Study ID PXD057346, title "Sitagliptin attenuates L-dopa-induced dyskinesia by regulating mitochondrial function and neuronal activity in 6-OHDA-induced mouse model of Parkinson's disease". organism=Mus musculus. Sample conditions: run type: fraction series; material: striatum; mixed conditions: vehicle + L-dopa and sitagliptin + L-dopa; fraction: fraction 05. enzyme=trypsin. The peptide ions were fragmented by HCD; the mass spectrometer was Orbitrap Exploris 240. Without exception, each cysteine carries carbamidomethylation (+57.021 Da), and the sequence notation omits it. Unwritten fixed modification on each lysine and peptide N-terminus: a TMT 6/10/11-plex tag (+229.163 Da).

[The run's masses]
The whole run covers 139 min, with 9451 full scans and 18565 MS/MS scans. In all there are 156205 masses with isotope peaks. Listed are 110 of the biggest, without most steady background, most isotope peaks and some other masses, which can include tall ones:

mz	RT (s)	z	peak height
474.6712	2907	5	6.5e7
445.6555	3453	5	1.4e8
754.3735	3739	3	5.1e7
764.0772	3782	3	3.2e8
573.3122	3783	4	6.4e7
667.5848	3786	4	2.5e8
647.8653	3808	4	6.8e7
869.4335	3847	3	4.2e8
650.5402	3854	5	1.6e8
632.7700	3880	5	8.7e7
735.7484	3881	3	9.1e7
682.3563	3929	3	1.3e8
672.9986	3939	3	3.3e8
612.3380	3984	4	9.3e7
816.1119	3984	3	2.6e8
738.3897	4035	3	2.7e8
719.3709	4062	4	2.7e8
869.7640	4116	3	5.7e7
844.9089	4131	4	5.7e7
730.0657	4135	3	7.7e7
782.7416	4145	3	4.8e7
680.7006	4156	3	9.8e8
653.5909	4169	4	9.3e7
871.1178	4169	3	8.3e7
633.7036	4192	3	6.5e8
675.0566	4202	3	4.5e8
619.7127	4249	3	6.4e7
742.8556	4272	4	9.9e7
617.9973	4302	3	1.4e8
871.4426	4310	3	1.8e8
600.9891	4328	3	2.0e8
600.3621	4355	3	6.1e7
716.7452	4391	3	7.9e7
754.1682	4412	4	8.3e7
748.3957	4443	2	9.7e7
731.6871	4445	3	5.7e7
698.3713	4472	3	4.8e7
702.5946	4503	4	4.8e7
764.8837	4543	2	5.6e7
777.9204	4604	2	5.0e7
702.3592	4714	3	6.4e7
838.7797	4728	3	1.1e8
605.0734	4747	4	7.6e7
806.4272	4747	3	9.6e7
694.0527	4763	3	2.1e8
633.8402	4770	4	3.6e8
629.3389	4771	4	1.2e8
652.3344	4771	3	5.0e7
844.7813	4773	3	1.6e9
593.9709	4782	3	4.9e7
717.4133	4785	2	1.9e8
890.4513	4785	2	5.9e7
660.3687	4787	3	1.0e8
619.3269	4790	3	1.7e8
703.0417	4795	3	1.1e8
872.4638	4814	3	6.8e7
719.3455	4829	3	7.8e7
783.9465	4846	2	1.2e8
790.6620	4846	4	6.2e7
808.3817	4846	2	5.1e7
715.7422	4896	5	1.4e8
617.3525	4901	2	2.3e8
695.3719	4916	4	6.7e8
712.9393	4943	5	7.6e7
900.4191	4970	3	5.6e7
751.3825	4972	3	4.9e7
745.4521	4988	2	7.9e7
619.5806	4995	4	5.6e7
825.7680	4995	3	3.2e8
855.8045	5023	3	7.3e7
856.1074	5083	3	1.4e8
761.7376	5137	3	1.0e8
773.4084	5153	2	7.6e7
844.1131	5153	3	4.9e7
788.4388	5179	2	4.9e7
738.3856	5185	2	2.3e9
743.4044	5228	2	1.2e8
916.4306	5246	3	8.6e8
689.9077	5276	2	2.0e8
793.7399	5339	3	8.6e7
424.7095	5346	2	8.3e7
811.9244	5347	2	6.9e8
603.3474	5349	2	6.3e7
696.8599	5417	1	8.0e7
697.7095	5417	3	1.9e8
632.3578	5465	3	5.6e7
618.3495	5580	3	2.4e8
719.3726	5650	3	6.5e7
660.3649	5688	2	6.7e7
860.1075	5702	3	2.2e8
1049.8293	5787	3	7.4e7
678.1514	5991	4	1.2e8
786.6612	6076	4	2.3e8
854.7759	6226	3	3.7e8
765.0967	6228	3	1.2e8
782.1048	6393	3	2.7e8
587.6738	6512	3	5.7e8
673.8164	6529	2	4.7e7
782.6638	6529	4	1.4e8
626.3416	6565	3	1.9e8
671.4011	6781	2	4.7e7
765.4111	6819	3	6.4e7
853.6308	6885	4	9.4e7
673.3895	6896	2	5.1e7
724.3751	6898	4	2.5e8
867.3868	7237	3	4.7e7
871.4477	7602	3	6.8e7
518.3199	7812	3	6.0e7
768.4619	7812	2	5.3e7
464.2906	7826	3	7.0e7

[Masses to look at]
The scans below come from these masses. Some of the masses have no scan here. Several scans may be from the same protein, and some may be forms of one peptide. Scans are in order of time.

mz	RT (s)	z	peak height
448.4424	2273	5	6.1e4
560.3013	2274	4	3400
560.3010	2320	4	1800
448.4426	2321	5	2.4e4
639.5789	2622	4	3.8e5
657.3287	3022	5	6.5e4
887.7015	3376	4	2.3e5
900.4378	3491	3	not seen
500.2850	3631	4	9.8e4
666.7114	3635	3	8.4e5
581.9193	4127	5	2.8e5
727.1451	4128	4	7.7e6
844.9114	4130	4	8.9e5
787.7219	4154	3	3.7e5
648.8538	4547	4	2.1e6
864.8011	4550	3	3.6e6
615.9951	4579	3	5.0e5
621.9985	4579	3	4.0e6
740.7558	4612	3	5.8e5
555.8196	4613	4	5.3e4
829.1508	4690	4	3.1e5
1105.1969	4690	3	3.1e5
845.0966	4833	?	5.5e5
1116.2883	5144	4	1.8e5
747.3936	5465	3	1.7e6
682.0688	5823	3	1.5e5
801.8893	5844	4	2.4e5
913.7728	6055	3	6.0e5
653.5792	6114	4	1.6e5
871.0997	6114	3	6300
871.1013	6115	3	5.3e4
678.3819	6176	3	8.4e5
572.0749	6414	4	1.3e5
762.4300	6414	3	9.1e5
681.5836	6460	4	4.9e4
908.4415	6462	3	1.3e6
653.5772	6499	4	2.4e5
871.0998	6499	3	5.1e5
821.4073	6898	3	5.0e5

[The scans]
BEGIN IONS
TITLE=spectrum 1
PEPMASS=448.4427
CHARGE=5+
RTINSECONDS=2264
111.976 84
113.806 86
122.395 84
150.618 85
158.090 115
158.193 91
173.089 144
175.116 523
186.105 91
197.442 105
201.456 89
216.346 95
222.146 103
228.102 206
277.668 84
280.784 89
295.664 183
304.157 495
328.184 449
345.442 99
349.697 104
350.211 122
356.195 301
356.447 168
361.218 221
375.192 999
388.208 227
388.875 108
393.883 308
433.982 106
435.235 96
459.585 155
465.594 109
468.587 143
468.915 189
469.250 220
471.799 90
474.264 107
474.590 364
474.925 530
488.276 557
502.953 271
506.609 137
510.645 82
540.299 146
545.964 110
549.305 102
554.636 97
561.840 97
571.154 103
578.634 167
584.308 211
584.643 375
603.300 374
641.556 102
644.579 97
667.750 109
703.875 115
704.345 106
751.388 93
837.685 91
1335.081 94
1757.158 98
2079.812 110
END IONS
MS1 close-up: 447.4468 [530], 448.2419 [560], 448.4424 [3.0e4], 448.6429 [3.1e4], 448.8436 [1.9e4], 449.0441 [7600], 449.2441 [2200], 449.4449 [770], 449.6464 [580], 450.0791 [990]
Assigned peaks:
175.116	y(1) +R
304.157	y(2) +E
375.192	y(3) +A
488.276	y(4) +L
603.300	y(5) +D
704.345	y(6) +T
222.146	b(2) 2+ +GR
328.184	b(4) 2+ +PD
393.883	b(8) 3+
474.590	b(10) 3+ +LE
545.964	b(12) 3+ +LT
584.308	b(13) 3+ +D
158.090	y(1)-NH3
474.925	b(10) 3+ isotope
584.643	b(13) 3+ isotope
Interpretation: GRPDRPRDLELTDLAER
P(correct): 99%

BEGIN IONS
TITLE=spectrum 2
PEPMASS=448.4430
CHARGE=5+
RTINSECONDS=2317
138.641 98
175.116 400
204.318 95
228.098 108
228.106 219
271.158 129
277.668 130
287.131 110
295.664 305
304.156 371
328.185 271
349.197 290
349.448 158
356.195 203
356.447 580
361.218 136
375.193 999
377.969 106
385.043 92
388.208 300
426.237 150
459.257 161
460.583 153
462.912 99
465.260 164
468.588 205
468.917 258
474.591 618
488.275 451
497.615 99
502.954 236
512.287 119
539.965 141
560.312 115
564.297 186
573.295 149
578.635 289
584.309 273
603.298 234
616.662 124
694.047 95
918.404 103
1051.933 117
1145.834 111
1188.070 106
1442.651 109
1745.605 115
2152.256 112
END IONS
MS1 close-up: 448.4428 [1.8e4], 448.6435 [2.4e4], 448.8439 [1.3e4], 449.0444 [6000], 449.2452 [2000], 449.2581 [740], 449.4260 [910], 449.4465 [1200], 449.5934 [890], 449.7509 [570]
Same precursor as scan 1. The peaks in common include scan 1's b(4) 2+, b(10) 3+, b(13) 3+, y(1), y(2), y(3), y(4) and y(5).
Assigned peaks:
175.116	y(1) +R
304.156	y(2) +E
375.193	y(3) +A
488.275	y(4) +L
603.298	y(5) +D
328.185	b(4) 2+
271.158	b(5) 3+ +R
474.591	b(10) 3+
512.287	b(11) 3+ +L
584.309	b(13) 3+ +TD
287.131	y(2)-NH3
Interpretation: GRPDRPRDLELTDLAER
P(correct): 99%

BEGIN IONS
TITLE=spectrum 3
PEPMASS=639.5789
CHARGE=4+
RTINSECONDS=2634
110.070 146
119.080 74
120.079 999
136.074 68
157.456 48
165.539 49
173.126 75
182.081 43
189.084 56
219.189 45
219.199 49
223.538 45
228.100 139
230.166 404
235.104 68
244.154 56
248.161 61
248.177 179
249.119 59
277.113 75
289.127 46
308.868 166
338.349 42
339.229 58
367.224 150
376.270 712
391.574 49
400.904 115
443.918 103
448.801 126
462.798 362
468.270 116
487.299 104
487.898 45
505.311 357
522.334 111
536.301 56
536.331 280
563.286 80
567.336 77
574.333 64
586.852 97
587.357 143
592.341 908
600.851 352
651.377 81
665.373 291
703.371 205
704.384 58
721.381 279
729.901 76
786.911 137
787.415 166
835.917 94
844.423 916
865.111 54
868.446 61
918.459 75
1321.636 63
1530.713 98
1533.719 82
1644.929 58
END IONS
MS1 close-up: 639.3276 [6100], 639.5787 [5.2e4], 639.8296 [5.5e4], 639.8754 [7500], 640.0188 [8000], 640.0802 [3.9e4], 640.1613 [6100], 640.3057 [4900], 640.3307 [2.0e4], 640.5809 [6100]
Assigned peaks:
376.270	y(1) +K
505.311	y(2) +E
592.341	y(3) +S
721.381	y(4) +E
868.446	y(5) +F
367.224	b(1) +H
468.270	b(2) +T
567.336	b(3) +V
462.798	b(4) 2+ +K
308.868	b(4) 3+
536.331	b(5) 2+ +F
600.851	b(6) 2+ +E
400.904	b(6) 3+
665.373	b(7) 2+ +E
443.918	b(7) 3+
786.911	b(9) 2+ +QD
844.423	b(10) 2+ +D
563.286	b(10) 3+
487.299	y(2)-H2O
244.154	y(2)-H2O 2+
574.333	y(3)-H2O
703.371	y(4)-H2O
835.917	b(10)-NH3 2+
339.229	a(1)
249.119	internal FE-CO
277.113	internal FE
110.070	immonium H
120.079	immonium F
230.166	tag ion
787.415	b(9) 2+ isotope
Interpretation: HTVKFEEQDDFESEK
P(correct): 99%

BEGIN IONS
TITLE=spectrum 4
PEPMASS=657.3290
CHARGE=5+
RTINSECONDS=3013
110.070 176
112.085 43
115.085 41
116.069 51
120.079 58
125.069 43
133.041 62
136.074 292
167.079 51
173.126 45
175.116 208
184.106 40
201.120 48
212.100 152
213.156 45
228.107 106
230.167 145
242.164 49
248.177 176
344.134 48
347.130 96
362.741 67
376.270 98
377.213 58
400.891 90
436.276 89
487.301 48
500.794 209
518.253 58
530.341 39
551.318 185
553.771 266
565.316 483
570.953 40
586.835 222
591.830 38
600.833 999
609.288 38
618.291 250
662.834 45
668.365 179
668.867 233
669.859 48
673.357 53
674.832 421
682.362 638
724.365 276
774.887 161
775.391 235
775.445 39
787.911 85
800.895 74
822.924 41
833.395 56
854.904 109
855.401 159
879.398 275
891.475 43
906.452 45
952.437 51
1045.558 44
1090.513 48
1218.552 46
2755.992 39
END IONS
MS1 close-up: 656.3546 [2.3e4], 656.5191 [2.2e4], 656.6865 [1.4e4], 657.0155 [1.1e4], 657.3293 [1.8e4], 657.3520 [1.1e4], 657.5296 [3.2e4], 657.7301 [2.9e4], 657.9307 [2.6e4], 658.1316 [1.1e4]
Assigned peaks:
175.116	y(1) +R
879.398	y(7)
518.253	y(8) 2+ +R
553.771	y(9) 2+ +A
618.291	y(10) 2+ +E
674.832	y(11) 2+ +L
724.365	y(12) 2+ +V
774.887	y(13) 2+ +T
854.904	y(14) 2+ +C
362.741	b(2) 2+ +KH
242.164	b(2) 3+
436.276	b(3) 2+ +F
500.794	b(4) 2+ +E
565.316	b(5) 2+ +E
377.213	b(5) 3+
600.833	b(6) 2+ +A
400.891	b(6) 3+
682.362	b(7) 2+ +Y
787.911	b(9) 2+ +PN
1218.552	y(10)-NH3
609.288	y(10)-H2O 2+
591.830	b(6)-H2O 2+
673.357	b(7)-H2O 2+
173.126	internal TV-CO
184.106	internal PN-CO
201.120	internal TV
212.100	internal PN
213.156	internal VL
110.070	immonium H
112.085	immonium R-NH3
120.079	immonium F
133.041	immonium C(cam)
136.074	immonium Y
230.167	tag ion
775.391	y(13) 2+ isotope
855.401	y(14) 2+ isotope
Interpretation: KHFEEAYPNCTVLEARPCYNVAR
P(correct): 99%

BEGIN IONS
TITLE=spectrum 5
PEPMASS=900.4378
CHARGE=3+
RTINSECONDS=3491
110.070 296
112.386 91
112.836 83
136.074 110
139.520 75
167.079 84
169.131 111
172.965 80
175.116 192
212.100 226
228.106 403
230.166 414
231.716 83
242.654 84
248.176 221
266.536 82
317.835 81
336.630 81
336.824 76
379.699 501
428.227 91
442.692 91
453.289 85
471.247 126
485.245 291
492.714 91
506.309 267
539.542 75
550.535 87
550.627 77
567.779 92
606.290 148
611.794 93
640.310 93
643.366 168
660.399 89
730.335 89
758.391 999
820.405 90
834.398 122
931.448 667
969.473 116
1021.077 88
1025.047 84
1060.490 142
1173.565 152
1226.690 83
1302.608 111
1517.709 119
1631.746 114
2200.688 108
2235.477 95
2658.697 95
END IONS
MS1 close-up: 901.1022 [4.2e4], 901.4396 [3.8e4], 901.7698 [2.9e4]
Assigned peaks:
175.116	y(1) +R
606.290	y(5)
834.398	y(7) +VE
931.448	y(8) +P
1060.490	y(9) +E
1173.565	y(10) +L
1302.608	y(11) +E
1517.709	y(14) +GGT
1631.746	y(15) +N
506.309	b(2) +LY
643.366	b(3) +H
758.391	b(4) +D
379.699	b(4) 2+
428.227	b(5) 2+ +P
485.245	b(6) 2+ +N
820.405	b(13) 2+
611.794	b(9)-NH3 2+
640.310	b(10)-NH3 2+
212.100	internal PN
110.070	immonium H
136.074	immonium Y
230.166	tag ion
Interpretation: LYHDPNVNGGTELEPVEGNPYR
P(correct): 99%

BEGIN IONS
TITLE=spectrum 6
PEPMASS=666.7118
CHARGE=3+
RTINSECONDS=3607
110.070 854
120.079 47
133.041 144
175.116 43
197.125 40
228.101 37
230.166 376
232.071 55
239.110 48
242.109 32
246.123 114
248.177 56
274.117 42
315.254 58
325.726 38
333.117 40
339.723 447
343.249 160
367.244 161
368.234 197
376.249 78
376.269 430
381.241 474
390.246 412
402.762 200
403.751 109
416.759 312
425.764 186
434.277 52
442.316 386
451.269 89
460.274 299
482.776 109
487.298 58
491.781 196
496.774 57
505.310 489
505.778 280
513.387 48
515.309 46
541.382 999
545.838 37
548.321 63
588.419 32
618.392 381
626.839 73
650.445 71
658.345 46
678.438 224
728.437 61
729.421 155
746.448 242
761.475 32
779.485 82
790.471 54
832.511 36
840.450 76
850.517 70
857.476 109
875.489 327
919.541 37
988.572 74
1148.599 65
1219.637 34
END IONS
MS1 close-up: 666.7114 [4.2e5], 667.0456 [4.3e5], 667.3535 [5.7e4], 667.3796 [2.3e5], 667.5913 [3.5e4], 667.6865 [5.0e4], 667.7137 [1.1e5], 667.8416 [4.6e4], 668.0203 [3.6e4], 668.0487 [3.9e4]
Assigned peaks:
376.269	y(1) +K
505.310	y(2) +E
618.392	y(3) +L
746.448	y(4) +Q
875.489	y(5) +E
988.572	y(6) +I
1148.599	y(7) +C
1219.637	y(8) +A
343.249	b(1) +I
442.316	b(2) +V
541.382	b(3) +V
678.438	b(4) +H
339.723	b(4) 2+
779.485	b(5) +T
390.246	b(5) 2+
850.517	b(6) +A
425.764	b(6) 2+
505.778	b(7) 2+ +C
626.839	b(9) 2+ +IE
487.298	y(2)-H2O
728.437	y(4)-H2O
729.421	y(4)-NH3
857.476	y(5)-H2O
761.475	b(5)-H2O
381.241	b(5)-H2O 2+
832.511	b(6)-H2O
416.759	b(6)-H2O 2+
496.774	b(7)-H2O 2+
315.254	a(1)
513.387	a(3)
650.445	a(4)
232.071	internal AC
239.110	internal HT
246.123	internal CI-CO
274.117	internal CI
333.117	internal TAC
110.070	immonium H
133.041	immonium C(cam)
230.166	tag ion
Interpretation: IVVHTACIEQLEK
P(correct): 99%

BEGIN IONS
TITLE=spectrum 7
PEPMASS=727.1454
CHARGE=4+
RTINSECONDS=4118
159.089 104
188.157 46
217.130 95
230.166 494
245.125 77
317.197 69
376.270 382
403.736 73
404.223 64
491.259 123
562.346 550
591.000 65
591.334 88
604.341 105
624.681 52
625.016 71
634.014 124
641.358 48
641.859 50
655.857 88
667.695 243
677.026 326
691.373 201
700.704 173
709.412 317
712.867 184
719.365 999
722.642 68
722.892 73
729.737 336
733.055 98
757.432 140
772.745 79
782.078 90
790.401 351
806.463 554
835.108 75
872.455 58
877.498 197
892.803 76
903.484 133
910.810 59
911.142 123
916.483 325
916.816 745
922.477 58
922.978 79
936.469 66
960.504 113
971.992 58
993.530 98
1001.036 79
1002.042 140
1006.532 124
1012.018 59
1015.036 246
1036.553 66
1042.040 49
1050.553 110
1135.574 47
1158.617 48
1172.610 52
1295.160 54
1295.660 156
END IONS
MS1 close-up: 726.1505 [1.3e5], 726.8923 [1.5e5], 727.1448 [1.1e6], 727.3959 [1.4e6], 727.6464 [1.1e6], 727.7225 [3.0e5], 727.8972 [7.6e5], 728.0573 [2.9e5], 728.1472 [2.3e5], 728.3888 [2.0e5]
Assigned peaks:
376.270	y(1) +K
562.346	y(2) +W
709.412	y(3) +F
806.463	y(4) +P
403.736	y(4) 2+
877.498	y(5) +A
1135.574	y(7) +EE
1002.042	y(13) 2+
729.737	y(15) 3+ +AL
317.197	b(1) +S
404.223	b(2) +S
491.259	b(3) +S
604.341	b(4) +L
719.365	b(5) +D
790.401	b(6) +A
903.484	b(7) +L
960.504	b(8) +G
591.000	b(13) 3+
634.014	b(14) 3+ +E
1015.036	b(15) 2+ +E
677.026	b(15) 3+
1050.553	b(16) 2+ +A
700.704	b(16) 3+
733.055	b(17) 3+ +P
1172.610	b(18) 2+ +F
782.078	b(18) 3+
993.530	y(13)-NH3 2+
1006.532	b(15)-NH3 2+
1042.040	b(16)-NH3 2+
691.373	a(5)
722.642	p-H2O 4+
722.892	p-NH3 4+
217.130	internal PF-CO
245.125	internal PF
159.089	immonium W
230.166	tag ion
591.334	b(13) 3+ isotope
Interpretation: SSSLDALGPARKEEEAPFWK
P(correct): 99%

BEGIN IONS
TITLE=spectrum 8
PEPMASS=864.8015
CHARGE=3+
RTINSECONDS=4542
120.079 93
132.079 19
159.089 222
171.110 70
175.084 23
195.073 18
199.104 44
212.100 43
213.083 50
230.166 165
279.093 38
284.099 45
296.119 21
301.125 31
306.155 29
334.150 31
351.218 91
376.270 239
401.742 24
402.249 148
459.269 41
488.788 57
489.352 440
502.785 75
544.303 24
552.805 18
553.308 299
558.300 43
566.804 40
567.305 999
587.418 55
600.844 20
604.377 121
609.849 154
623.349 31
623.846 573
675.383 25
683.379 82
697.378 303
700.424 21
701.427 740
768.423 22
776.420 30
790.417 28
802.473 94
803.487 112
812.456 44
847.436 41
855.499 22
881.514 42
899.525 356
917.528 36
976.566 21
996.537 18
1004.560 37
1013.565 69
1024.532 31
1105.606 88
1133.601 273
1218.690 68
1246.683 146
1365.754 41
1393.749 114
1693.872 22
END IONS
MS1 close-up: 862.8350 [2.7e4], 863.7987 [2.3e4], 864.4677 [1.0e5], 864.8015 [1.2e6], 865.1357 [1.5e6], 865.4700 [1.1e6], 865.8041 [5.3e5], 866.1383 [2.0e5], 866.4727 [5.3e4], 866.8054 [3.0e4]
Assigned peaks:
376.270	y(1) +K
489.352	y(2) +I
604.377	y(3) +D
701.427	y(4) +P
351.218	y(4) 2+
802.473	y(5) +T
401.742	y(5) 2+
899.525	y(6) +P
1013.565	y(7) +N
587.418	b(1) +K
803.487	b(3) +TD
402.249	b(3) 2+
917.528	b(4) +N
459.269	b(4) 2+
1004.560	b(5) +S
502.785	b(5) 2+
1133.601	b(6) +E
567.305	b(6) 2+
1246.683	b(7) +I
623.846	b(7) 2+
1393.749	b(8) +F
697.378	b(8) 2+
790.417	b(9) 2+ +W
1693.872	b(10) +N
847.436	b(10) 2+
881.514	y(6)-H2O
996.537	y(7)-NH3
558.300	b(6)-H2O 2+
976.566	a(5)
1105.606	a(6)
1218.690	a(7)
1365.754	a(8)
171.110	internal PT-CO
199.104	internal PT
212.100	internal NP
213.083	internal PD
301.125	internal WN
306.155	internal FW-CO
334.150	internal FW
120.079	immonium F
159.089	immonium W
230.166	tag ion
Interpretation: KTDNSEIFWNPTPDIK
P(correct): 99%

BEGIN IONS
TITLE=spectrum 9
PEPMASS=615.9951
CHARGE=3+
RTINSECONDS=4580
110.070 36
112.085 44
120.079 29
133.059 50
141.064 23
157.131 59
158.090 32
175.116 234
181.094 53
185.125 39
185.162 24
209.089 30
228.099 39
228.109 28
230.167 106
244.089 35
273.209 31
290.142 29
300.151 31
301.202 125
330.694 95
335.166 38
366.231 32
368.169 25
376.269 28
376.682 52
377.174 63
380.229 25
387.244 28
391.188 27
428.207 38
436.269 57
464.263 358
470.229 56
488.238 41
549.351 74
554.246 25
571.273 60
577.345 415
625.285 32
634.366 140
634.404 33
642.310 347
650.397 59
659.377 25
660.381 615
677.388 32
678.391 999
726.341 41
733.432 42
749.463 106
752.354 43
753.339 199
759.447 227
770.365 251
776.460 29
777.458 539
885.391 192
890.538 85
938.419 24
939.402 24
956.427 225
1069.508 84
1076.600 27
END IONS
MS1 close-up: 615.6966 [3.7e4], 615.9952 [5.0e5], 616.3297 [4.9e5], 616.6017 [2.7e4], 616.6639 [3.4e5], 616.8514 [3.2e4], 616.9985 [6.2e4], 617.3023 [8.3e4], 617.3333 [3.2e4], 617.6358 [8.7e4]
Assigned peaks:
175.116	y(1) +R
470.229	y(4) +PTN(-nh3)
571.273	y(5) +T
642.310	y(6) +A
770.365	y(7) +Q
885.391	y(8) +D
956.427	y(9) +A
1069.508	y(10) +L
301.202	b(1) +A
464.263	b(2) +Y
577.345	b(3) +L
678.391	b(4) +T
777.458	b(5) +V
890.538	b(6) +L
1076.600	b(8) +AD
158.090	y(1)-NH3
554.246	y(5)-NH3
625.285	y(6)-NH3
752.354	y(7)-H2O
753.339	y(7)-NH3
376.682	y(7)-H2O 2+
377.174	y(7)-NH3 2+
938.419	y(9)-H2O
939.402	y(9)-NH3
660.381	b(4)-H2O
759.447	b(5)-H2O
273.209	a(1)
436.269	a(2)
549.351	a(3)
650.397	a(4)
749.463	a(5)
157.131	internal LA-CO
185.125	internal LA
244.089	internal DQ
300.151	internal LAD
428.207	internal LADQ
112.085	immonium R-NH3
230.167	tag ion
Interpretation: AYLTVLADQATPTN(-nh3)R
P(correct): 70%

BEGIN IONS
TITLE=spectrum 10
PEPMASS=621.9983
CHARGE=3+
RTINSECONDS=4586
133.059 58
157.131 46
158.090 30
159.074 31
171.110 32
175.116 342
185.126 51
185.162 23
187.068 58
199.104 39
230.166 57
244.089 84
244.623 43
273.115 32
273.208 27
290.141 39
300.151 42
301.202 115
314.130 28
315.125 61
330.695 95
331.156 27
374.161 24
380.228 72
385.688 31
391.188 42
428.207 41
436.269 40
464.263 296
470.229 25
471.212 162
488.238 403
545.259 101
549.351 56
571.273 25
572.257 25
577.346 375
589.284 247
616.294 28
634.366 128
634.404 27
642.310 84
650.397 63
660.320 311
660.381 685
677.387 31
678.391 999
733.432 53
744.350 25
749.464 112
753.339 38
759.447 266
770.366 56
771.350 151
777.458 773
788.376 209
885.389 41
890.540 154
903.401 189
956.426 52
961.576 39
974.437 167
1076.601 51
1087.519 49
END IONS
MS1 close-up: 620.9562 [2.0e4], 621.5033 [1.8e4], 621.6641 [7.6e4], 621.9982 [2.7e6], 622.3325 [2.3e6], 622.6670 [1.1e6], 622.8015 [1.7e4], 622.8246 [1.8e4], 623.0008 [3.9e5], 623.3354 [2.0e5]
Assigned peaks:
175.116	y(1) +R
290.141	y(2) +N(deam)
391.188	y(3) +T
488.238	y(4) +P
244.623	y(4) 2+
589.284	y(5) +T
660.320	y(6) +A
788.376	y(7) +Q
903.401	y(8) +D
974.437	y(9) +A
1087.519	y(10) +L
301.202	b(1) +A
464.263	b(2) +Y
577.346	b(3) +L
678.391	b(4) +T
777.458	b(5) +V
890.540	b(6) +L
961.576	b(7) +A
1076.601	b(8) +D
158.090	y(1)-NH3
273.115	y(2)-NH3
374.161	y(3)-NH3
470.229	y(4)-H2O
471.212	y(4)-NH3
571.273	y(5)-H2O
572.257	y(5)-NH3
642.310	y(6)-H2O
770.366	y(7)-H2O
771.350	y(7)-NH3
385.688	y(7)-H2O 2+
885.389	y(8)-H2O
956.426	y(9)-H2O
660.381	b(4)-H2O
759.447	b(5)-H2O
273.208	a(1)
436.269	a(2)
549.351	a(3)
650.397	a(4)
749.464	a(5)
157.131	internal LA-CO
159.074	internal AD-CO
171.110	internal TP-CO
185.126	internal LA
187.068	internal AD
199.104	internal TP
244.089	internal DQ
300.151	internal LAD
314.130	internal PTN(deam)
315.125	internal ADQ
428.207	internal LADQ
230.166	tag ion
Interpretation: AYLTVLADQATPTN(deam)R
P(correct): 99%

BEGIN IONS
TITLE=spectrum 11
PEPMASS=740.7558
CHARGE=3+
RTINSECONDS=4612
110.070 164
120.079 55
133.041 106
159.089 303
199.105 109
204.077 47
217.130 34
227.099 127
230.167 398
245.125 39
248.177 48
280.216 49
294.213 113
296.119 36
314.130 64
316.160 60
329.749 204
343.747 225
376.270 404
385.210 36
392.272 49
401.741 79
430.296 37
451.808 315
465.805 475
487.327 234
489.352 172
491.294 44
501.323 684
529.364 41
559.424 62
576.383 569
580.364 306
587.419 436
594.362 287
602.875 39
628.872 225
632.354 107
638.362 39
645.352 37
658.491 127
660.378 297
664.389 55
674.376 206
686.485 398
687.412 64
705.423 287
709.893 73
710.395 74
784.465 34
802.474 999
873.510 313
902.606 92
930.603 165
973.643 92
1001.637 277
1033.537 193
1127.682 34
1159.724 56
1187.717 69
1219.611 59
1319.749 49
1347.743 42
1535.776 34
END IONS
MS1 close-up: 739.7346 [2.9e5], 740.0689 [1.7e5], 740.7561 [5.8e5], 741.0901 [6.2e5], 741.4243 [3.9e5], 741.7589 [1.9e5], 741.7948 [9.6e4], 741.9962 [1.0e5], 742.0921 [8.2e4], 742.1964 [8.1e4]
Assigned peaks:
376.270	y(1) +K
489.352	y(2) +L
576.383	y(3) +S
705.423	y(4) +E
802.474	y(5) +P
401.741	y(5) 2+
873.510	y(6) +A
1033.537	y(7) +C
1219.611	y(8) +W
587.419	b(1) +K
294.213	b(1) 2+
686.485	b(2) +V
343.747	b(2) 2+
392.272	b(3) 2+ +P
930.603	b(4) +F
465.805	b(4) 2+
1001.637	b(5) +A
501.323	b(5) 2+
1187.717	b(6) +W
594.362	b(6) 2+
1347.743	b(7) +C
674.376	b(7) 2+
709.893	b(8) 2+ +A
687.412	y(4)-H2O
784.465	y(5)-H2O
559.424	a(1)
658.491	a(2)
902.606	a(4)
973.643	a(5)
1159.724	a(6)
1319.749	a(7)
199.105	internal PE-CO
217.130	internal PF-CO
227.099	internal PE
245.125	internal PF
296.119	internal PES-H2O
314.130	internal PES
316.160	internal PFA
120.079	immonium F
133.041	immonium C(cam)
159.089	immonium W
230.167	tag ion
710.395	b(8) 2+ isotope
Interpretation: KVPFAWCAPESLK
P(correct): 99%

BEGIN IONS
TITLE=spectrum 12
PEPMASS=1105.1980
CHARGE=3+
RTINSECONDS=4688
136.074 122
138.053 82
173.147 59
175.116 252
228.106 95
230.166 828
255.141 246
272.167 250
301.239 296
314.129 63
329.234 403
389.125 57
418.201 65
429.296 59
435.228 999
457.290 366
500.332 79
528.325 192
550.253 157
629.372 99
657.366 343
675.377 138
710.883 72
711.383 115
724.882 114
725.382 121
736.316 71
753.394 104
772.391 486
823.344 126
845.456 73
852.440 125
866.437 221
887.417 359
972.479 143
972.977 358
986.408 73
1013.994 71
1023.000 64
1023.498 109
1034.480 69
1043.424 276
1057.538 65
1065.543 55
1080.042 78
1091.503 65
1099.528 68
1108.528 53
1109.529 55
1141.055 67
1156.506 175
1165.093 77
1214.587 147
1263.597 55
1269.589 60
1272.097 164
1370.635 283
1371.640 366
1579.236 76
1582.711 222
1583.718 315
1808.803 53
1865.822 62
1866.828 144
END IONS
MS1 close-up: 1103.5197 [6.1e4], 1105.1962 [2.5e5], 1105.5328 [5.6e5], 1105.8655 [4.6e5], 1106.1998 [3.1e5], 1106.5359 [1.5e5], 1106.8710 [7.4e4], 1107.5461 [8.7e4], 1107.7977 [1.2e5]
Assigned peaks:
175.116	y(1) +R
272.167	y(2) +P
435.228	y(3) +Y
550.253	y(4) +D
736.316	y(6) +GE
823.344	y(7) +S
986.408	y(8) +Y
1043.424	y(9) +G
1156.506	y(10) +I
1269.589	y(11) +I
1370.635	y(12) +T
1582.711	y(14) +PD
1808.803	y(16) +PE
1865.822	y(17) +G
329.234	b(1) +V
457.290	b(2) +Q
528.325	b(3) +A
657.366	b(4) +E
772.391	b(5) +N(deam)
887.417	b(6) +D
1034.480	b(7) +F
1091.503	b(8) +G
724.882	b(9) 2+ +K
753.394	b(10) 2+ +G
866.437	b(12) 2+ +PE
972.479	b(14) 2+ +PD
1023.000	b(15) 2+ +T
255.141	y(2)-NH3
418.201	y(3)-NH3
1013.994	b(15)-H2O 2+
301.239	a(1)
429.296	a(2)
500.332	a(3)
629.372	a(4)
1099.528	p-NH3 3+
314.129	internal PDT
389.125	internal SGED
136.074	immonium Y
230.166	tag ion
725.382	b(9) 2+ isotope
1023.498	b(15) 2+ isotope
1371.640	y(12) isotope
1583.718	y(14) isotope
Interpretation: VQAEN(deam)DFGKGPEPDTIIGYSGEDYPR
P(correct): 99%

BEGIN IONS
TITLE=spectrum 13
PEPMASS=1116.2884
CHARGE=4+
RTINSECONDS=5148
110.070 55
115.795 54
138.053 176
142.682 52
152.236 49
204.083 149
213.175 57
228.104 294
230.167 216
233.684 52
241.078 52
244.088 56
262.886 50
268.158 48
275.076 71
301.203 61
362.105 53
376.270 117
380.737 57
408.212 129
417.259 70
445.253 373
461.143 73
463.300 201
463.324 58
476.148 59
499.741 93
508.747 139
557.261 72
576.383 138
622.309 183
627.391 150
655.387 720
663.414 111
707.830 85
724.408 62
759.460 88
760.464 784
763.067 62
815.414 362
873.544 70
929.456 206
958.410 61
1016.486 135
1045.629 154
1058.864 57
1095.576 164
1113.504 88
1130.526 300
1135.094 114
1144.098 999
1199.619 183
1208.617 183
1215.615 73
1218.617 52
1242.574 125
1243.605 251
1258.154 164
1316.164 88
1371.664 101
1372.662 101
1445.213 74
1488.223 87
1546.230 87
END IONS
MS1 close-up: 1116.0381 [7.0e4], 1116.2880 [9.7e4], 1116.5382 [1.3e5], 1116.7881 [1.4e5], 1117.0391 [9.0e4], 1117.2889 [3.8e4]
Assigned peaks:
376.270	y(1) +K
463.300	y(2) +S
576.383	y(3) +L
663.414	y(4) +S
760.464	y(5) +P
380.737	y(5) 2+
873.544	y(6) +L
1045.629	y(8) +AT
1095.576	y(17) 2+
1144.098	y(18) 2+ +P
763.067	y(18) 3+
1208.617	y(19) 2+ +E
1258.154	y(20) 2+ +V
1488.223	y(24) 2+
301.203	b(1) +A
445.253	b(3) +GS
655.387	b(5) +PL
815.414	b(6) +C
929.456	b(7) +N
1016.486	b(8) +S
1130.526	b(9) +N
1243.605	b(10) +L
1371.664	b(11) +Q
1135.094	y(18)-H2O 2+
1199.619	y(19)-H2O 2+
1113.504	b(9)-NH3
417.259	a(3)
627.391	a(5)
1215.615	a(10)
244.088	internal QD
275.076	internal CN
362.105	internal CNS
461.143	internal DSEE
476.148	internal CNSN
110.070	immonium H
230.167	tag ion
1372.662	b(11) isotope
Interpretation: AGSPLCNSNLQDSEEDVEPPSYHLFREDATLPSLSK isolated at M+1
P(correct): 98%

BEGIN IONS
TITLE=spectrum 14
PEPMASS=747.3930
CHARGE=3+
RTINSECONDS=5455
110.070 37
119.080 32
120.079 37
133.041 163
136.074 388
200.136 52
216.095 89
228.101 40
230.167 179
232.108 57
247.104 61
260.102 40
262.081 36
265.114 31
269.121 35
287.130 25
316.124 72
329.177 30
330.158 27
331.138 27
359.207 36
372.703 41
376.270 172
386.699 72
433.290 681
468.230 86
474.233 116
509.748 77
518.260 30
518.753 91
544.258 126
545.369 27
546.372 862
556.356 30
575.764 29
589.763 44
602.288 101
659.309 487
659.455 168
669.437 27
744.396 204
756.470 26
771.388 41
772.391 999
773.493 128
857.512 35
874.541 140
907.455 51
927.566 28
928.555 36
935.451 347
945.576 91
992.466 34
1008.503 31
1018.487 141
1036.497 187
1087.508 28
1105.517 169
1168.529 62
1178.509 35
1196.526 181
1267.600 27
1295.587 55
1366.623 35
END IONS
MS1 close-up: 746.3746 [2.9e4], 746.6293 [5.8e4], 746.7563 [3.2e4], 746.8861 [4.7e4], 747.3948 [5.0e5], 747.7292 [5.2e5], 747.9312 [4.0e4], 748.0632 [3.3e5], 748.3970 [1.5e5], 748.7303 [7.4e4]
Assigned peaks:
376.270	y(1) +K
433.290	y(2) +G
546.372	y(3) +L
659.455	y(4) +I
773.493	y(5) +N
874.541	y(6) +T
945.576	y(7) +A
359.207	b(1) +E
474.233	b(2) +D
602.288	b(3) +Q
659.309	b(4) +G
772.391	b(5) +I
935.451	b(6) +Y
1036.497	b(7) +T
1196.526	b(8) +C
1295.587	b(9) +V
1366.623	b(10) +A
756.470	y(5)-NH3
857.512	y(6)-NH3
927.566	y(7)-H2O
928.555	y(7)-NH3
1018.487	b(7)-H2O
1178.509	b(8)-H2O
744.396	a(5)
907.455	a(6)
1008.503	a(7)
1168.529	a(8)
1267.600	a(9)
216.095	internal TN
232.108	internal CV-CO
247.104	internal YT-H2O
260.102	internal CV
262.081	internal TC
265.114	internal YT
269.121	internal ATN-H2O
287.130	internal ATN
329.177	internal TNI
331.138	internal CVA
133.041	immonium C(cam)
136.074	immonium Y
230.167	tag ion
Interpretation: EDQGIYTCVATNILGK
P(correct): 99%

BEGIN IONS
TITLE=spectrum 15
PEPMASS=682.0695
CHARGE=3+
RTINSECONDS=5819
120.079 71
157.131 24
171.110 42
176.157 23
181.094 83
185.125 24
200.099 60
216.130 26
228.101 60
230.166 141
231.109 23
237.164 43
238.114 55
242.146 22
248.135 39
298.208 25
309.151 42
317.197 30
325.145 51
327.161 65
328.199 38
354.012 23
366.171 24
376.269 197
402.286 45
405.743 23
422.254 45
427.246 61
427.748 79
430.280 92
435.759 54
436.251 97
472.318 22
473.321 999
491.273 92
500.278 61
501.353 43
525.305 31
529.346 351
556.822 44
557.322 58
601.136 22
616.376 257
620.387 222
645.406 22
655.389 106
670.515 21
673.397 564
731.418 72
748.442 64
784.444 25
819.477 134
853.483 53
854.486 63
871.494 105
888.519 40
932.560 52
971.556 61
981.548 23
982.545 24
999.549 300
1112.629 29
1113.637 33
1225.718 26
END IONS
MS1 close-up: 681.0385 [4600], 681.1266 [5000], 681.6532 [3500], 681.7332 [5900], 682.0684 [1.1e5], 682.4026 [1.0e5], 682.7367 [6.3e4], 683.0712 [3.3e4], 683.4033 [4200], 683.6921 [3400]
Assigned peaks:
376.269	y(1) +K
473.321	y(2) +P
237.164	y(2) 2+
620.387	y(3) +F
748.442	y(4) +Q
819.477	y(5) +A
932.560	y(6) +L
317.197	b(1) +S
430.280	b(2) +L
529.346	b(3) +V
616.376	b(4) +S
673.397	b(5) +G
871.494	b(7) +PT
999.549	b(8) +Q
1112.629	b(9) +I
1225.718	b(10) +L
731.418	y(4)-NH3
655.389	b(5)-H2O
853.483	b(7)-H2O
981.548	b(8)-H2O
402.286	a(2)
501.353	a(3)
645.406	a(5)
971.556	a(8)
157.131	internal LA-CO
185.125	internal LA
200.099	internal AQ
242.146	internal QI
298.208	internal ILA
309.151	internal PTQ-H2O
327.161	internal PTQ
120.079	immonium F
230.166	tag ion
982.545	b(8)-H2O isotope
1113.637	b(9) isotope
Interpretation: SLVSGPTQILAQFPK
P(correct): 99%

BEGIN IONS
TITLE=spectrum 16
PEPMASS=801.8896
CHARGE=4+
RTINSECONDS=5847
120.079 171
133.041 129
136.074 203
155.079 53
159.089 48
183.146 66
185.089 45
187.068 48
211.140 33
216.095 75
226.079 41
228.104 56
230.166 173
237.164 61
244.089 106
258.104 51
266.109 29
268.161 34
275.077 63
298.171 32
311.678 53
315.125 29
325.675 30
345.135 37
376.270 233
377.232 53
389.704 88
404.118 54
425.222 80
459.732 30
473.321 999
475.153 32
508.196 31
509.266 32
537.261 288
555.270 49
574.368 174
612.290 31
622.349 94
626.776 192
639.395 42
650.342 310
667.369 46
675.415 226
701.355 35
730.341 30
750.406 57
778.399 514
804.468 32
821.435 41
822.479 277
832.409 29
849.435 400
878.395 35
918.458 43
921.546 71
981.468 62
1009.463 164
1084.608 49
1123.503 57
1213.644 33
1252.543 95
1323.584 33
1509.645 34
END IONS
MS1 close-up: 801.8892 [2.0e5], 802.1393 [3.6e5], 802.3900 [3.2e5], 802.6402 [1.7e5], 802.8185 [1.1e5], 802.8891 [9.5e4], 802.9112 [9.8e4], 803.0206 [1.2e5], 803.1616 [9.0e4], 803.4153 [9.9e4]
Assigned peaks:
376.270	y(1) +K
473.321	y(2) +P
237.164	y(2) 2+
574.368	y(3) +T
675.415	y(4) +T
822.479	y(5) +F
921.546	y(6) +V
1084.608	y(7) +Y
1213.644	y(8) +E
377.232	b(1) +F
537.261	b(2) +C
650.342	b(3) +I
778.399	b(4) +Q
849.435	b(5) +A
1009.463	b(6) +C
1123.503	b(7) +N
1252.543	b(8) +E
1323.584	b(9) +A
1509.645	b(11) +GE
804.468	y(5)-H2O
832.409	b(5)-NH3
509.266	a(2)
622.349	a(3)
750.406	a(4)
821.435	a(5)
981.468	a(6)
155.079	internal GP
183.146	internal PL-CO
187.068	internal GE
211.140	internal PL
216.095	internal SQ
226.079	internal NE-H2O
244.089	internal NE
258.104	internal QE
268.161	internal GPL
275.077	internal CN
298.171	internal PLS
315.125	internal NEA
345.135	internal SQE
404.118	internal CNE
475.153	internal ACNE
508.196	internal SQEY
555.270	internal PLSQE
120.079	immonium F
133.041	immonium C(cam)
136.074	immonium Y
230.166	tag ion
Interpretation: FCIQACNEAGEGPLSQEYVFTTPK
P(correct): 99%

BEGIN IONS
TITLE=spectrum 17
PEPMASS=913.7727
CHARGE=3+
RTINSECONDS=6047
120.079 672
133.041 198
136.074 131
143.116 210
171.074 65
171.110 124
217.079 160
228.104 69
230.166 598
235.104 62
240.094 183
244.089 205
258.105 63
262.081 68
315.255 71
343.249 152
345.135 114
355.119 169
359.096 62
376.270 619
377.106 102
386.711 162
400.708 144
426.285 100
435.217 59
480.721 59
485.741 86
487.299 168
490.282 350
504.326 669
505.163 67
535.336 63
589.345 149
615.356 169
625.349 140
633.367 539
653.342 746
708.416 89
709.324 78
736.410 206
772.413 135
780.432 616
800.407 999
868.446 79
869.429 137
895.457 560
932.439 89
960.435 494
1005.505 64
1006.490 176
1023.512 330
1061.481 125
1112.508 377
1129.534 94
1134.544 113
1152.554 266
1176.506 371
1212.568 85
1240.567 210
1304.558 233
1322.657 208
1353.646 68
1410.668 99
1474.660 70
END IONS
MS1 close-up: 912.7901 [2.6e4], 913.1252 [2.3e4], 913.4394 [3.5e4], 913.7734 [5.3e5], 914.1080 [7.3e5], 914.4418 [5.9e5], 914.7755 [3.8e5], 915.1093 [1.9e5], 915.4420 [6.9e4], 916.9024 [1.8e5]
Assigned peaks:
376.270	y(1) +K
504.326	y(2) +Q
633.367	y(3) +E
780.432	y(4) +F
895.457	y(5) +D
1023.512	y(6) +Q
1152.554	y(7) +E
1322.657	y(9) +GL
343.249	b(1) +L
490.282	b(2) +M(ox)
653.342	b(3) +Y
800.407	b(4) +F
960.435	b(5) +C
1061.481	b(6) +T
1176.506	b(7) +D
1304.558	b(8) +Q
1474.660	b(10) +LG
487.299	y(2)-NH3
615.356	y(3)-H2O
1005.505	y(6)-H2O
1006.490	y(6)-NH3
1134.544	y(7)-H2O
426.285	b(2)-CH4SO
589.345	b(3)-CH4SO
736.410	b(4)-CH4SO
1112.508	b(7)-CH4SO
1240.567	b(8)-CH4SO
1353.646	b(9)-CH4SO
1410.668	b(10)-CH4SO
315.255	a(1)
625.349	a(3)
772.413	a(4)
932.439	a(5)
143.116	internal LG-CO
171.110	internal LG
217.079	internal TD
240.094	internal EQ-H2O
244.089	internal DQ
258.105	internal EQ
262.081	internal CT
345.135	internal TDQ
359.096	internal CTD-H2O
377.106	internal CTD
505.163	internal CTDQ
120.079	immonium F
133.041	immonium C(cam)
136.074	immonium Y
230.166	tag ion
Interpretation: LM(ox)YFCTDQLGLEQDFEQK
P(correct): 99%

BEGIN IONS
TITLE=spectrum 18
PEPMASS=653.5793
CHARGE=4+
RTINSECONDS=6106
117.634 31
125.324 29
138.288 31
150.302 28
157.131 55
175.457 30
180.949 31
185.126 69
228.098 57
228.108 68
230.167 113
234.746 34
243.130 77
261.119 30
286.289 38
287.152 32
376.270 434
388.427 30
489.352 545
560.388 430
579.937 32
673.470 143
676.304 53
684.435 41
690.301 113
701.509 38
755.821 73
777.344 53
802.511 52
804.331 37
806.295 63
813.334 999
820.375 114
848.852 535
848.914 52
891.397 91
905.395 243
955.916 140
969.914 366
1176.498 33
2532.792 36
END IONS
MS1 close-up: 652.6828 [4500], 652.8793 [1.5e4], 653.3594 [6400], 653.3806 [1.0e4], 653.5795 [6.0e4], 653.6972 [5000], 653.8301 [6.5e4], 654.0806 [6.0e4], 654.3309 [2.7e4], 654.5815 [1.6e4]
Assigned peaks:
376.270	y(1) +K
489.352	y(2) +L
560.388	y(3) +A
673.470	y(4) +L
802.511	y(5) +E
820.375	b(6)
690.301	b(10) 2+
755.821	b(11) 2+ +M
813.334	b(12) 2+ +D
848.852	b(13) 2+ +A
905.395	b(14) 2+ +L
969.914	b(15) 2+ +E
1176.498	b(9)-NH3
804.331	b(12)-H2O 2+
157.131	internal AL-CO
185.126	internal AL
243.130	internal LE
230.167	tag ion
Interpretation: ATSESDGRCWMDALELALK
P(correct): 99%

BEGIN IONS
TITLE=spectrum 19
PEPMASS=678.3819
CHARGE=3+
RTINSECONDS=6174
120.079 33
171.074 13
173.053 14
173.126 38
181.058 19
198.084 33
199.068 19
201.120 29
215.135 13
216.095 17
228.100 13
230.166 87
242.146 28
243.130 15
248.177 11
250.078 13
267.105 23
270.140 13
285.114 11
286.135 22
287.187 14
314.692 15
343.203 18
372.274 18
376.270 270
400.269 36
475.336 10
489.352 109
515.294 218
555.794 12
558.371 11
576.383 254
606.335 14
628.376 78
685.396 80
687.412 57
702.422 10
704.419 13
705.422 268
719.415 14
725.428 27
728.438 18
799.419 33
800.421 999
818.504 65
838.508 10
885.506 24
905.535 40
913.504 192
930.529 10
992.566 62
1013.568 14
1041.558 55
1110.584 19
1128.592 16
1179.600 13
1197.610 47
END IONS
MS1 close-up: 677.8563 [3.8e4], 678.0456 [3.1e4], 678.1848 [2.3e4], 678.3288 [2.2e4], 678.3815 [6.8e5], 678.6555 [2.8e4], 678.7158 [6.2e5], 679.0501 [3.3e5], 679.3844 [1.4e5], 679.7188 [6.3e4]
Assigned peaks:
376.270	y(1) +K
489.352	y(2) +I
576.383	y(3) +S
705.422	y(4) +E
818.504	y(5) +I
905.535	y(6) +S
992.566	y(7) +S
287.187	b(1) +G
400.269	b(2) +I
515.294	b(3) +D
628.376	b(4) +L
685.396	b(5) +G
800.421	b(6) +D
913.504	b(7) +I
1041.558	b(8) +Q
1128.592	b(9) +S
558.371	y(3)-H2O
687.412	y(4)-H2O
1110.584	b(9)-H2O
1197.610	b(10)-H2O
372.274	a(2)
885.506	a(7)
1013.568	a(8)
173.053	internal GD
173.126	internal SI-CO
198.084	internal QS-H2O
201.120	internal SI
215.135	internal IE-CO
216.095	internal QS
242.146	internal IQ
243.130	internal IE
286.135	internal DLG
230.166	tag ion
Interpretation: GIDLGDIQSSIESIK
P(correct): 99%

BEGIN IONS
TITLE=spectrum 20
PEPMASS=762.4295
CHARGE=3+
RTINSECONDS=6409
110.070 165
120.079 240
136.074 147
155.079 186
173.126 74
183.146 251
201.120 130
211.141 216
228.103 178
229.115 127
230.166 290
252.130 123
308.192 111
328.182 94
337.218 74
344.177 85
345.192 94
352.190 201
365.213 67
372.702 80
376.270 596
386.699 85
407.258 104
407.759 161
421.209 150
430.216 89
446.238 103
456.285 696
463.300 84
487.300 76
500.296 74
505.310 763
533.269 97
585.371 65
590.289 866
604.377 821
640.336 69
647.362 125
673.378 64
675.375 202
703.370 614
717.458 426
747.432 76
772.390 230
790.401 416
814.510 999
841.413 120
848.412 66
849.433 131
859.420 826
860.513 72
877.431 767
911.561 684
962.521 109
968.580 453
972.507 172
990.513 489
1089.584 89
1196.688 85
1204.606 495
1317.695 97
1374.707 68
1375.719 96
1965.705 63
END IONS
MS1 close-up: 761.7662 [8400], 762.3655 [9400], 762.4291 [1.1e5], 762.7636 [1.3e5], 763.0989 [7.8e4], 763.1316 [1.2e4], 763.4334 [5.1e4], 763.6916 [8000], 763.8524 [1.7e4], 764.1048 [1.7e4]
Assigned peaks:
376.270	y(1) +K
505.310	y(2) +E
604.377	y(3) +V
717.458	y(4) +L
814.510	y(5) +P
407.759	y(5) 2+
911.561	y(6) +P
456.285	y(6) 2+
968.580	y(7) +G
1196.688	y(9) +DL
345.192	b(1) +N(deam)
446.238	b(2) +T
533.269	b(3) +S
590.289	b(4) +G
703.370	b(5) +L
790.401	b(6) +S
877.431	b(7) +S
990.513	b(8) +L
1089.584	b(9) +V
1204.606	b(10) +D
1317.695	b(11) +L
1374.707	b(12) +G
487.300	y(2)-H2O
962.521	y(17)-NH3 2+
772.390	b(6)-H2O
859.420	b(7)-H2O
972.507	b(8)-H2O
675.375	a(5)
849.433	a(7)
155.079	internal GP
173.126	internal LS-CO
183.146	internal PL-CO
201.120	internal LS
211.141	internal PL
229.115	internal DL
252.130	internal GPP
308.192	internal PPL
328.182	internal LVD
365.213	internal LGPP
407.258	internal PPLV
230.166	tag ion
1375.719	b(12) isotope
Interpretation: N(deam)TSGLSSLVDLGPPLVEK
P(correct): 99%

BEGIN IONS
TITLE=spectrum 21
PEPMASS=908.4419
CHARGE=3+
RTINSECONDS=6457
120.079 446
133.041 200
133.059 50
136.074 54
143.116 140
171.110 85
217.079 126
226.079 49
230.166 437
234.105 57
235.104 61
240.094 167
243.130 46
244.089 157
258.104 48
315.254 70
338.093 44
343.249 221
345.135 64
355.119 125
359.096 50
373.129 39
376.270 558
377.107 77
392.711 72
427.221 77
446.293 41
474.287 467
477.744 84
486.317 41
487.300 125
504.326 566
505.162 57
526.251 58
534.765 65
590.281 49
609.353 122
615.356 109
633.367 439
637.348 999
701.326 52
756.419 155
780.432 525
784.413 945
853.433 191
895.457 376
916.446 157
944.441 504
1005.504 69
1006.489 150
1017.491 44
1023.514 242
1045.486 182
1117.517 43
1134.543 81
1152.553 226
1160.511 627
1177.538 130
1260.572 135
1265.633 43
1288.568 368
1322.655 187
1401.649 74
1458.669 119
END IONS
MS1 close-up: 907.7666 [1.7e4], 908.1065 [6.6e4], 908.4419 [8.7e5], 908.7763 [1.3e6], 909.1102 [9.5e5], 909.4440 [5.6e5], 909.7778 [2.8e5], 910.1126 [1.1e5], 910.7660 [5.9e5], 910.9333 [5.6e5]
Relative to scan 17, this peptide measures about 15.99 Da lighter. The peaks in common include that scan's y(1), y(2), y(3), y(4), y(5), y(6), y(7) and y(9). Moved by the same mass: that scan's b(2) to 474.287, b(3) to 637.348, b(4) to 784.413, b(5) to 944.441, b(6) to 1045.486.
Assigned peaks:
376.270	y(1) +K
504.326	y(2) +Q
633.367	y(3) +E
780.432	y(4) +F
895.457	y(5) +D
1023.514	y(6) +Q
1152.553	y(7) +E
1265.633	y(8) +L
1322.655	y(9) +G
343.249	b(1) +L
474.287	b(2) +M
637.348	b(3) +Y
784.413	b(4) +F
944.441	b(5) +C
1045.486	b(6) +T
1160.511	b(7) +D
1288.568	b(8) +Q
1401.649	b(9) +L
1458.669	b(10) +G
486.317	y(2)-H2O
487.300	y(2)-NH3
615.356	y(3)-H2O
1005.504	y(6)-H2O
1006.489	y(6)-NH3
1134.543	y(7)-H2O
315.254	a(1)
446.293	a(2)
609.353	a(3)
756.419	a(4)
916.446	a(5)
1017.491	a(6)
1260.572	a(8)
143.116	internal LG-CO
171.110	internal LG
217.079	internal TD
240.094	internal EQ-H2O
243.130	internal LE
244.089	internal DQ
258.104	internal EQ
345.135	internal TDQ
355.119	internal EQD-H2O
359.096	internal CTD-H2O
373.129	internal EQD
377.107	internal CTD
505.162	internal CTDQ
120.079	immonium F
133.041	immonium C(cam)
136.074	immonium Y
230.166	tag ion
Interpretation: LMYFCTDQLGLEQDFEQK
P(correct): 99%

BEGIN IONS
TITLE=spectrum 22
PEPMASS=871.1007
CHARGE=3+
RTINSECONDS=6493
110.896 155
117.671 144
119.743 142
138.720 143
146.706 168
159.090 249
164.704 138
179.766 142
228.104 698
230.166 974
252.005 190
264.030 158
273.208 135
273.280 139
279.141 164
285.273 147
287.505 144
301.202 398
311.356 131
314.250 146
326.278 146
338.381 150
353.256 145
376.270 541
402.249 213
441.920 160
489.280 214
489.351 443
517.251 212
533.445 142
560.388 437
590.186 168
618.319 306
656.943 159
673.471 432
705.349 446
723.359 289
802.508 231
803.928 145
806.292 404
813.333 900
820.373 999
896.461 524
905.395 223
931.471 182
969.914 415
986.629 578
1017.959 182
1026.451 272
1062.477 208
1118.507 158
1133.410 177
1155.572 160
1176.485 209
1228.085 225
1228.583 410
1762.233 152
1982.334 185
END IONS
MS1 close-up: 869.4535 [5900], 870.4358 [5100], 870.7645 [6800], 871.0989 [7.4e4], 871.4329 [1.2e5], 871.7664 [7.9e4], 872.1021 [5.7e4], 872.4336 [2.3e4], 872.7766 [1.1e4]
The same neutral mass as scan 18, at another charge, but 6 min later. Shared peaks include scan 18's b(12) 2+, b(14) 2+, b(15) 2+, y(1), y(2), y(3), y(4) and y(5).
Assigned peaks:
376.270	y(1) +K
489.351	y(2) +L
560.388	y(3) +A
673.471	y(4) +L
802.508	y(5) +E
986.629	y(7) +AL
896.461	y(13) 2+
301.202	b(1) +A
402.249	b(2) +T
489.280	b(3) +S
618.319	b(4) +E
705.349	b(5) +S
820.373	b(6) +D
517.251	b(8) 2+ +GR
813.333	b(12) 2+
905.395	b(14) 2+ +AL
969.914	b(15) 2+ +E
1026.451	b(16) 2+ +L
1118.507	b(18) 2+ +AL
273.208	a(1)
159.090	immonium W
230.166	tag ion
Interpretation: ATSESDGRCWMDALELALK
P(correct): 99%

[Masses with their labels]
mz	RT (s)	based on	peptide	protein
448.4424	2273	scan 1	GRPDRPRDLELTDLAER	Nfasc
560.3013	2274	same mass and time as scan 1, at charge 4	GRPDRPRDLELTDLAER	Nfasc
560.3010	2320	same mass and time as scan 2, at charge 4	GRPDRPRDLELTDLAER	Nfasc
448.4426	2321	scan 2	GRPDRPRDLELTDLAER	Nfasc
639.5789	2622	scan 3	HTVKFEEQDDFESEK	Osbpl8
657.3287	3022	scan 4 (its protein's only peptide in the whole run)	KHFEEAYPNCTVLEARPCYNVAR	Tmem63b (rests on one peptide)
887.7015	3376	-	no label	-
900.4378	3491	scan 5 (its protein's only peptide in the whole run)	LYHDPNVNGGTELEPVEGNPYR	Nup107 (rests on one peptide)
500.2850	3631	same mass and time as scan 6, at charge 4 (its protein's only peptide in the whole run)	IVVHTACIEQLEK	Dgki (rests on one peptide)
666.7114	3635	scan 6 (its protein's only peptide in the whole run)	IVVHTACIEQLEK	Dgki (rests on one peptide)
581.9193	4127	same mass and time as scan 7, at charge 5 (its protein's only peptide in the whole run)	SSSLDALGPARKEEEAPFWK	Uncharacterized protein C1orf198 homolog (Q8C3W1) (rests on one peptide)
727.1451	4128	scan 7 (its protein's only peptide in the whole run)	SSSLDALGPARKEEEAPFWK	Uncharacterized protein C1orf198 homolog (Q8C3W1) (rests on one peptide)
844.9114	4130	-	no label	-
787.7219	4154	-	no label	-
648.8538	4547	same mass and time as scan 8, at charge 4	KTDNSEIFWNPTPDIK	Osbpl8
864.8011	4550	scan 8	KTDNSEIFWNPTPDIK	Osbpl8
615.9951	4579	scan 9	AYLTVLADQATPTN(-nh3)R (uncertain)	Nfasc, if the peptide is right
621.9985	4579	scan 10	AYLTVLADQATPTN(deam)R	Nfasc
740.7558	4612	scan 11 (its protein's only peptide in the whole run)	KVPFAWCAPESLK	Tnk2 (rests on one peptide)
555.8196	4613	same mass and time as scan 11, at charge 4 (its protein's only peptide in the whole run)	KVPFAWCAPESLK	Tnk2 (rests on one peptide)
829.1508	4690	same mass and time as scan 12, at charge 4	VQAEN(deam)DFGKGPEPDTIIGYSGEDYPR	a variant or close relative of Nfasc
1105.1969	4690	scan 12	VQAEN(deam)DFGKGPEPDTIIGYSGEDYPR	a variant or close relative of Nfasc
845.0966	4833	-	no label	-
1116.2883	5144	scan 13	AGSPLCNSNLQDSEEDVEPPSYHLFREDATLPSLSK isolated at M+1	Arhgap35
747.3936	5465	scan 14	EDQGIYTCVATNILGK	Nfasc
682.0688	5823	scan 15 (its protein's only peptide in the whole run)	SLVSGPTQILAQFPK	Emsy (rests on one peptide)
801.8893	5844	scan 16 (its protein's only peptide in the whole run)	FCIQACNEAGEGPLSQEYVFTTPK	Fndc3a (rests on one peptide)
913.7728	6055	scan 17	LM(ox)YFCTDQLGLEQDFEQK	Arhgap35
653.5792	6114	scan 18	ATSESDGRCWMDALELALK	Osbpl8
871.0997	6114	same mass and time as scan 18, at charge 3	ATSESDGRCWMDALELALK	Osbpl8
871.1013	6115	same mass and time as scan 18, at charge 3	ATSESDGRCWMDALELALK	Osbpl8
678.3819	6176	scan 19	GIDLGDIQSSIESIK	Osbpl8
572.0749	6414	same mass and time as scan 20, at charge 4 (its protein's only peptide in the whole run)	N(deam)TSGLSSLVDLGPPLVEK	Skt (rests on one peptide)
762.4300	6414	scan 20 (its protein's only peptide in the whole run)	N(deam)TSGLSSLVDLGPPLVEK	Skt (rests on one peptide)
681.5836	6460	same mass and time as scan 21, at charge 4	LMYFCTDQLGLEQDFEQK	Arhgap35
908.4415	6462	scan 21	LMYFCTDQLGLEQDFEQK	Arhgap35
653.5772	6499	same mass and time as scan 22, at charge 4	ATSESDGRCWMDALELALK	Osbpl8
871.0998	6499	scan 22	ATSESDGRCWMDALELALK	Osbpl8
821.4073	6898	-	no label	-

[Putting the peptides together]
- Scans 1, 2, 10, 12 and 14: 4 peptides of Neurofascin (Nfasc, Q810U3) or of its close relatives. Scan 9 may belong here too.
- Scans 3, 8, 18, 19 and 22: 4 peptides of Oxysterol-binding protein-related protein 8 (Osbpl8, B9EJ86). These scans cover residues 247-265, 649-664, 671-685 and 824-838 of its 889 residues.
- Scans 13, 17 and 21: 2 peptides of Rho GTPase-activating protein 35 (Arhgap35, Q91YM2). These scans cover residues 131-148 and 973-1008 of its 1499 residues.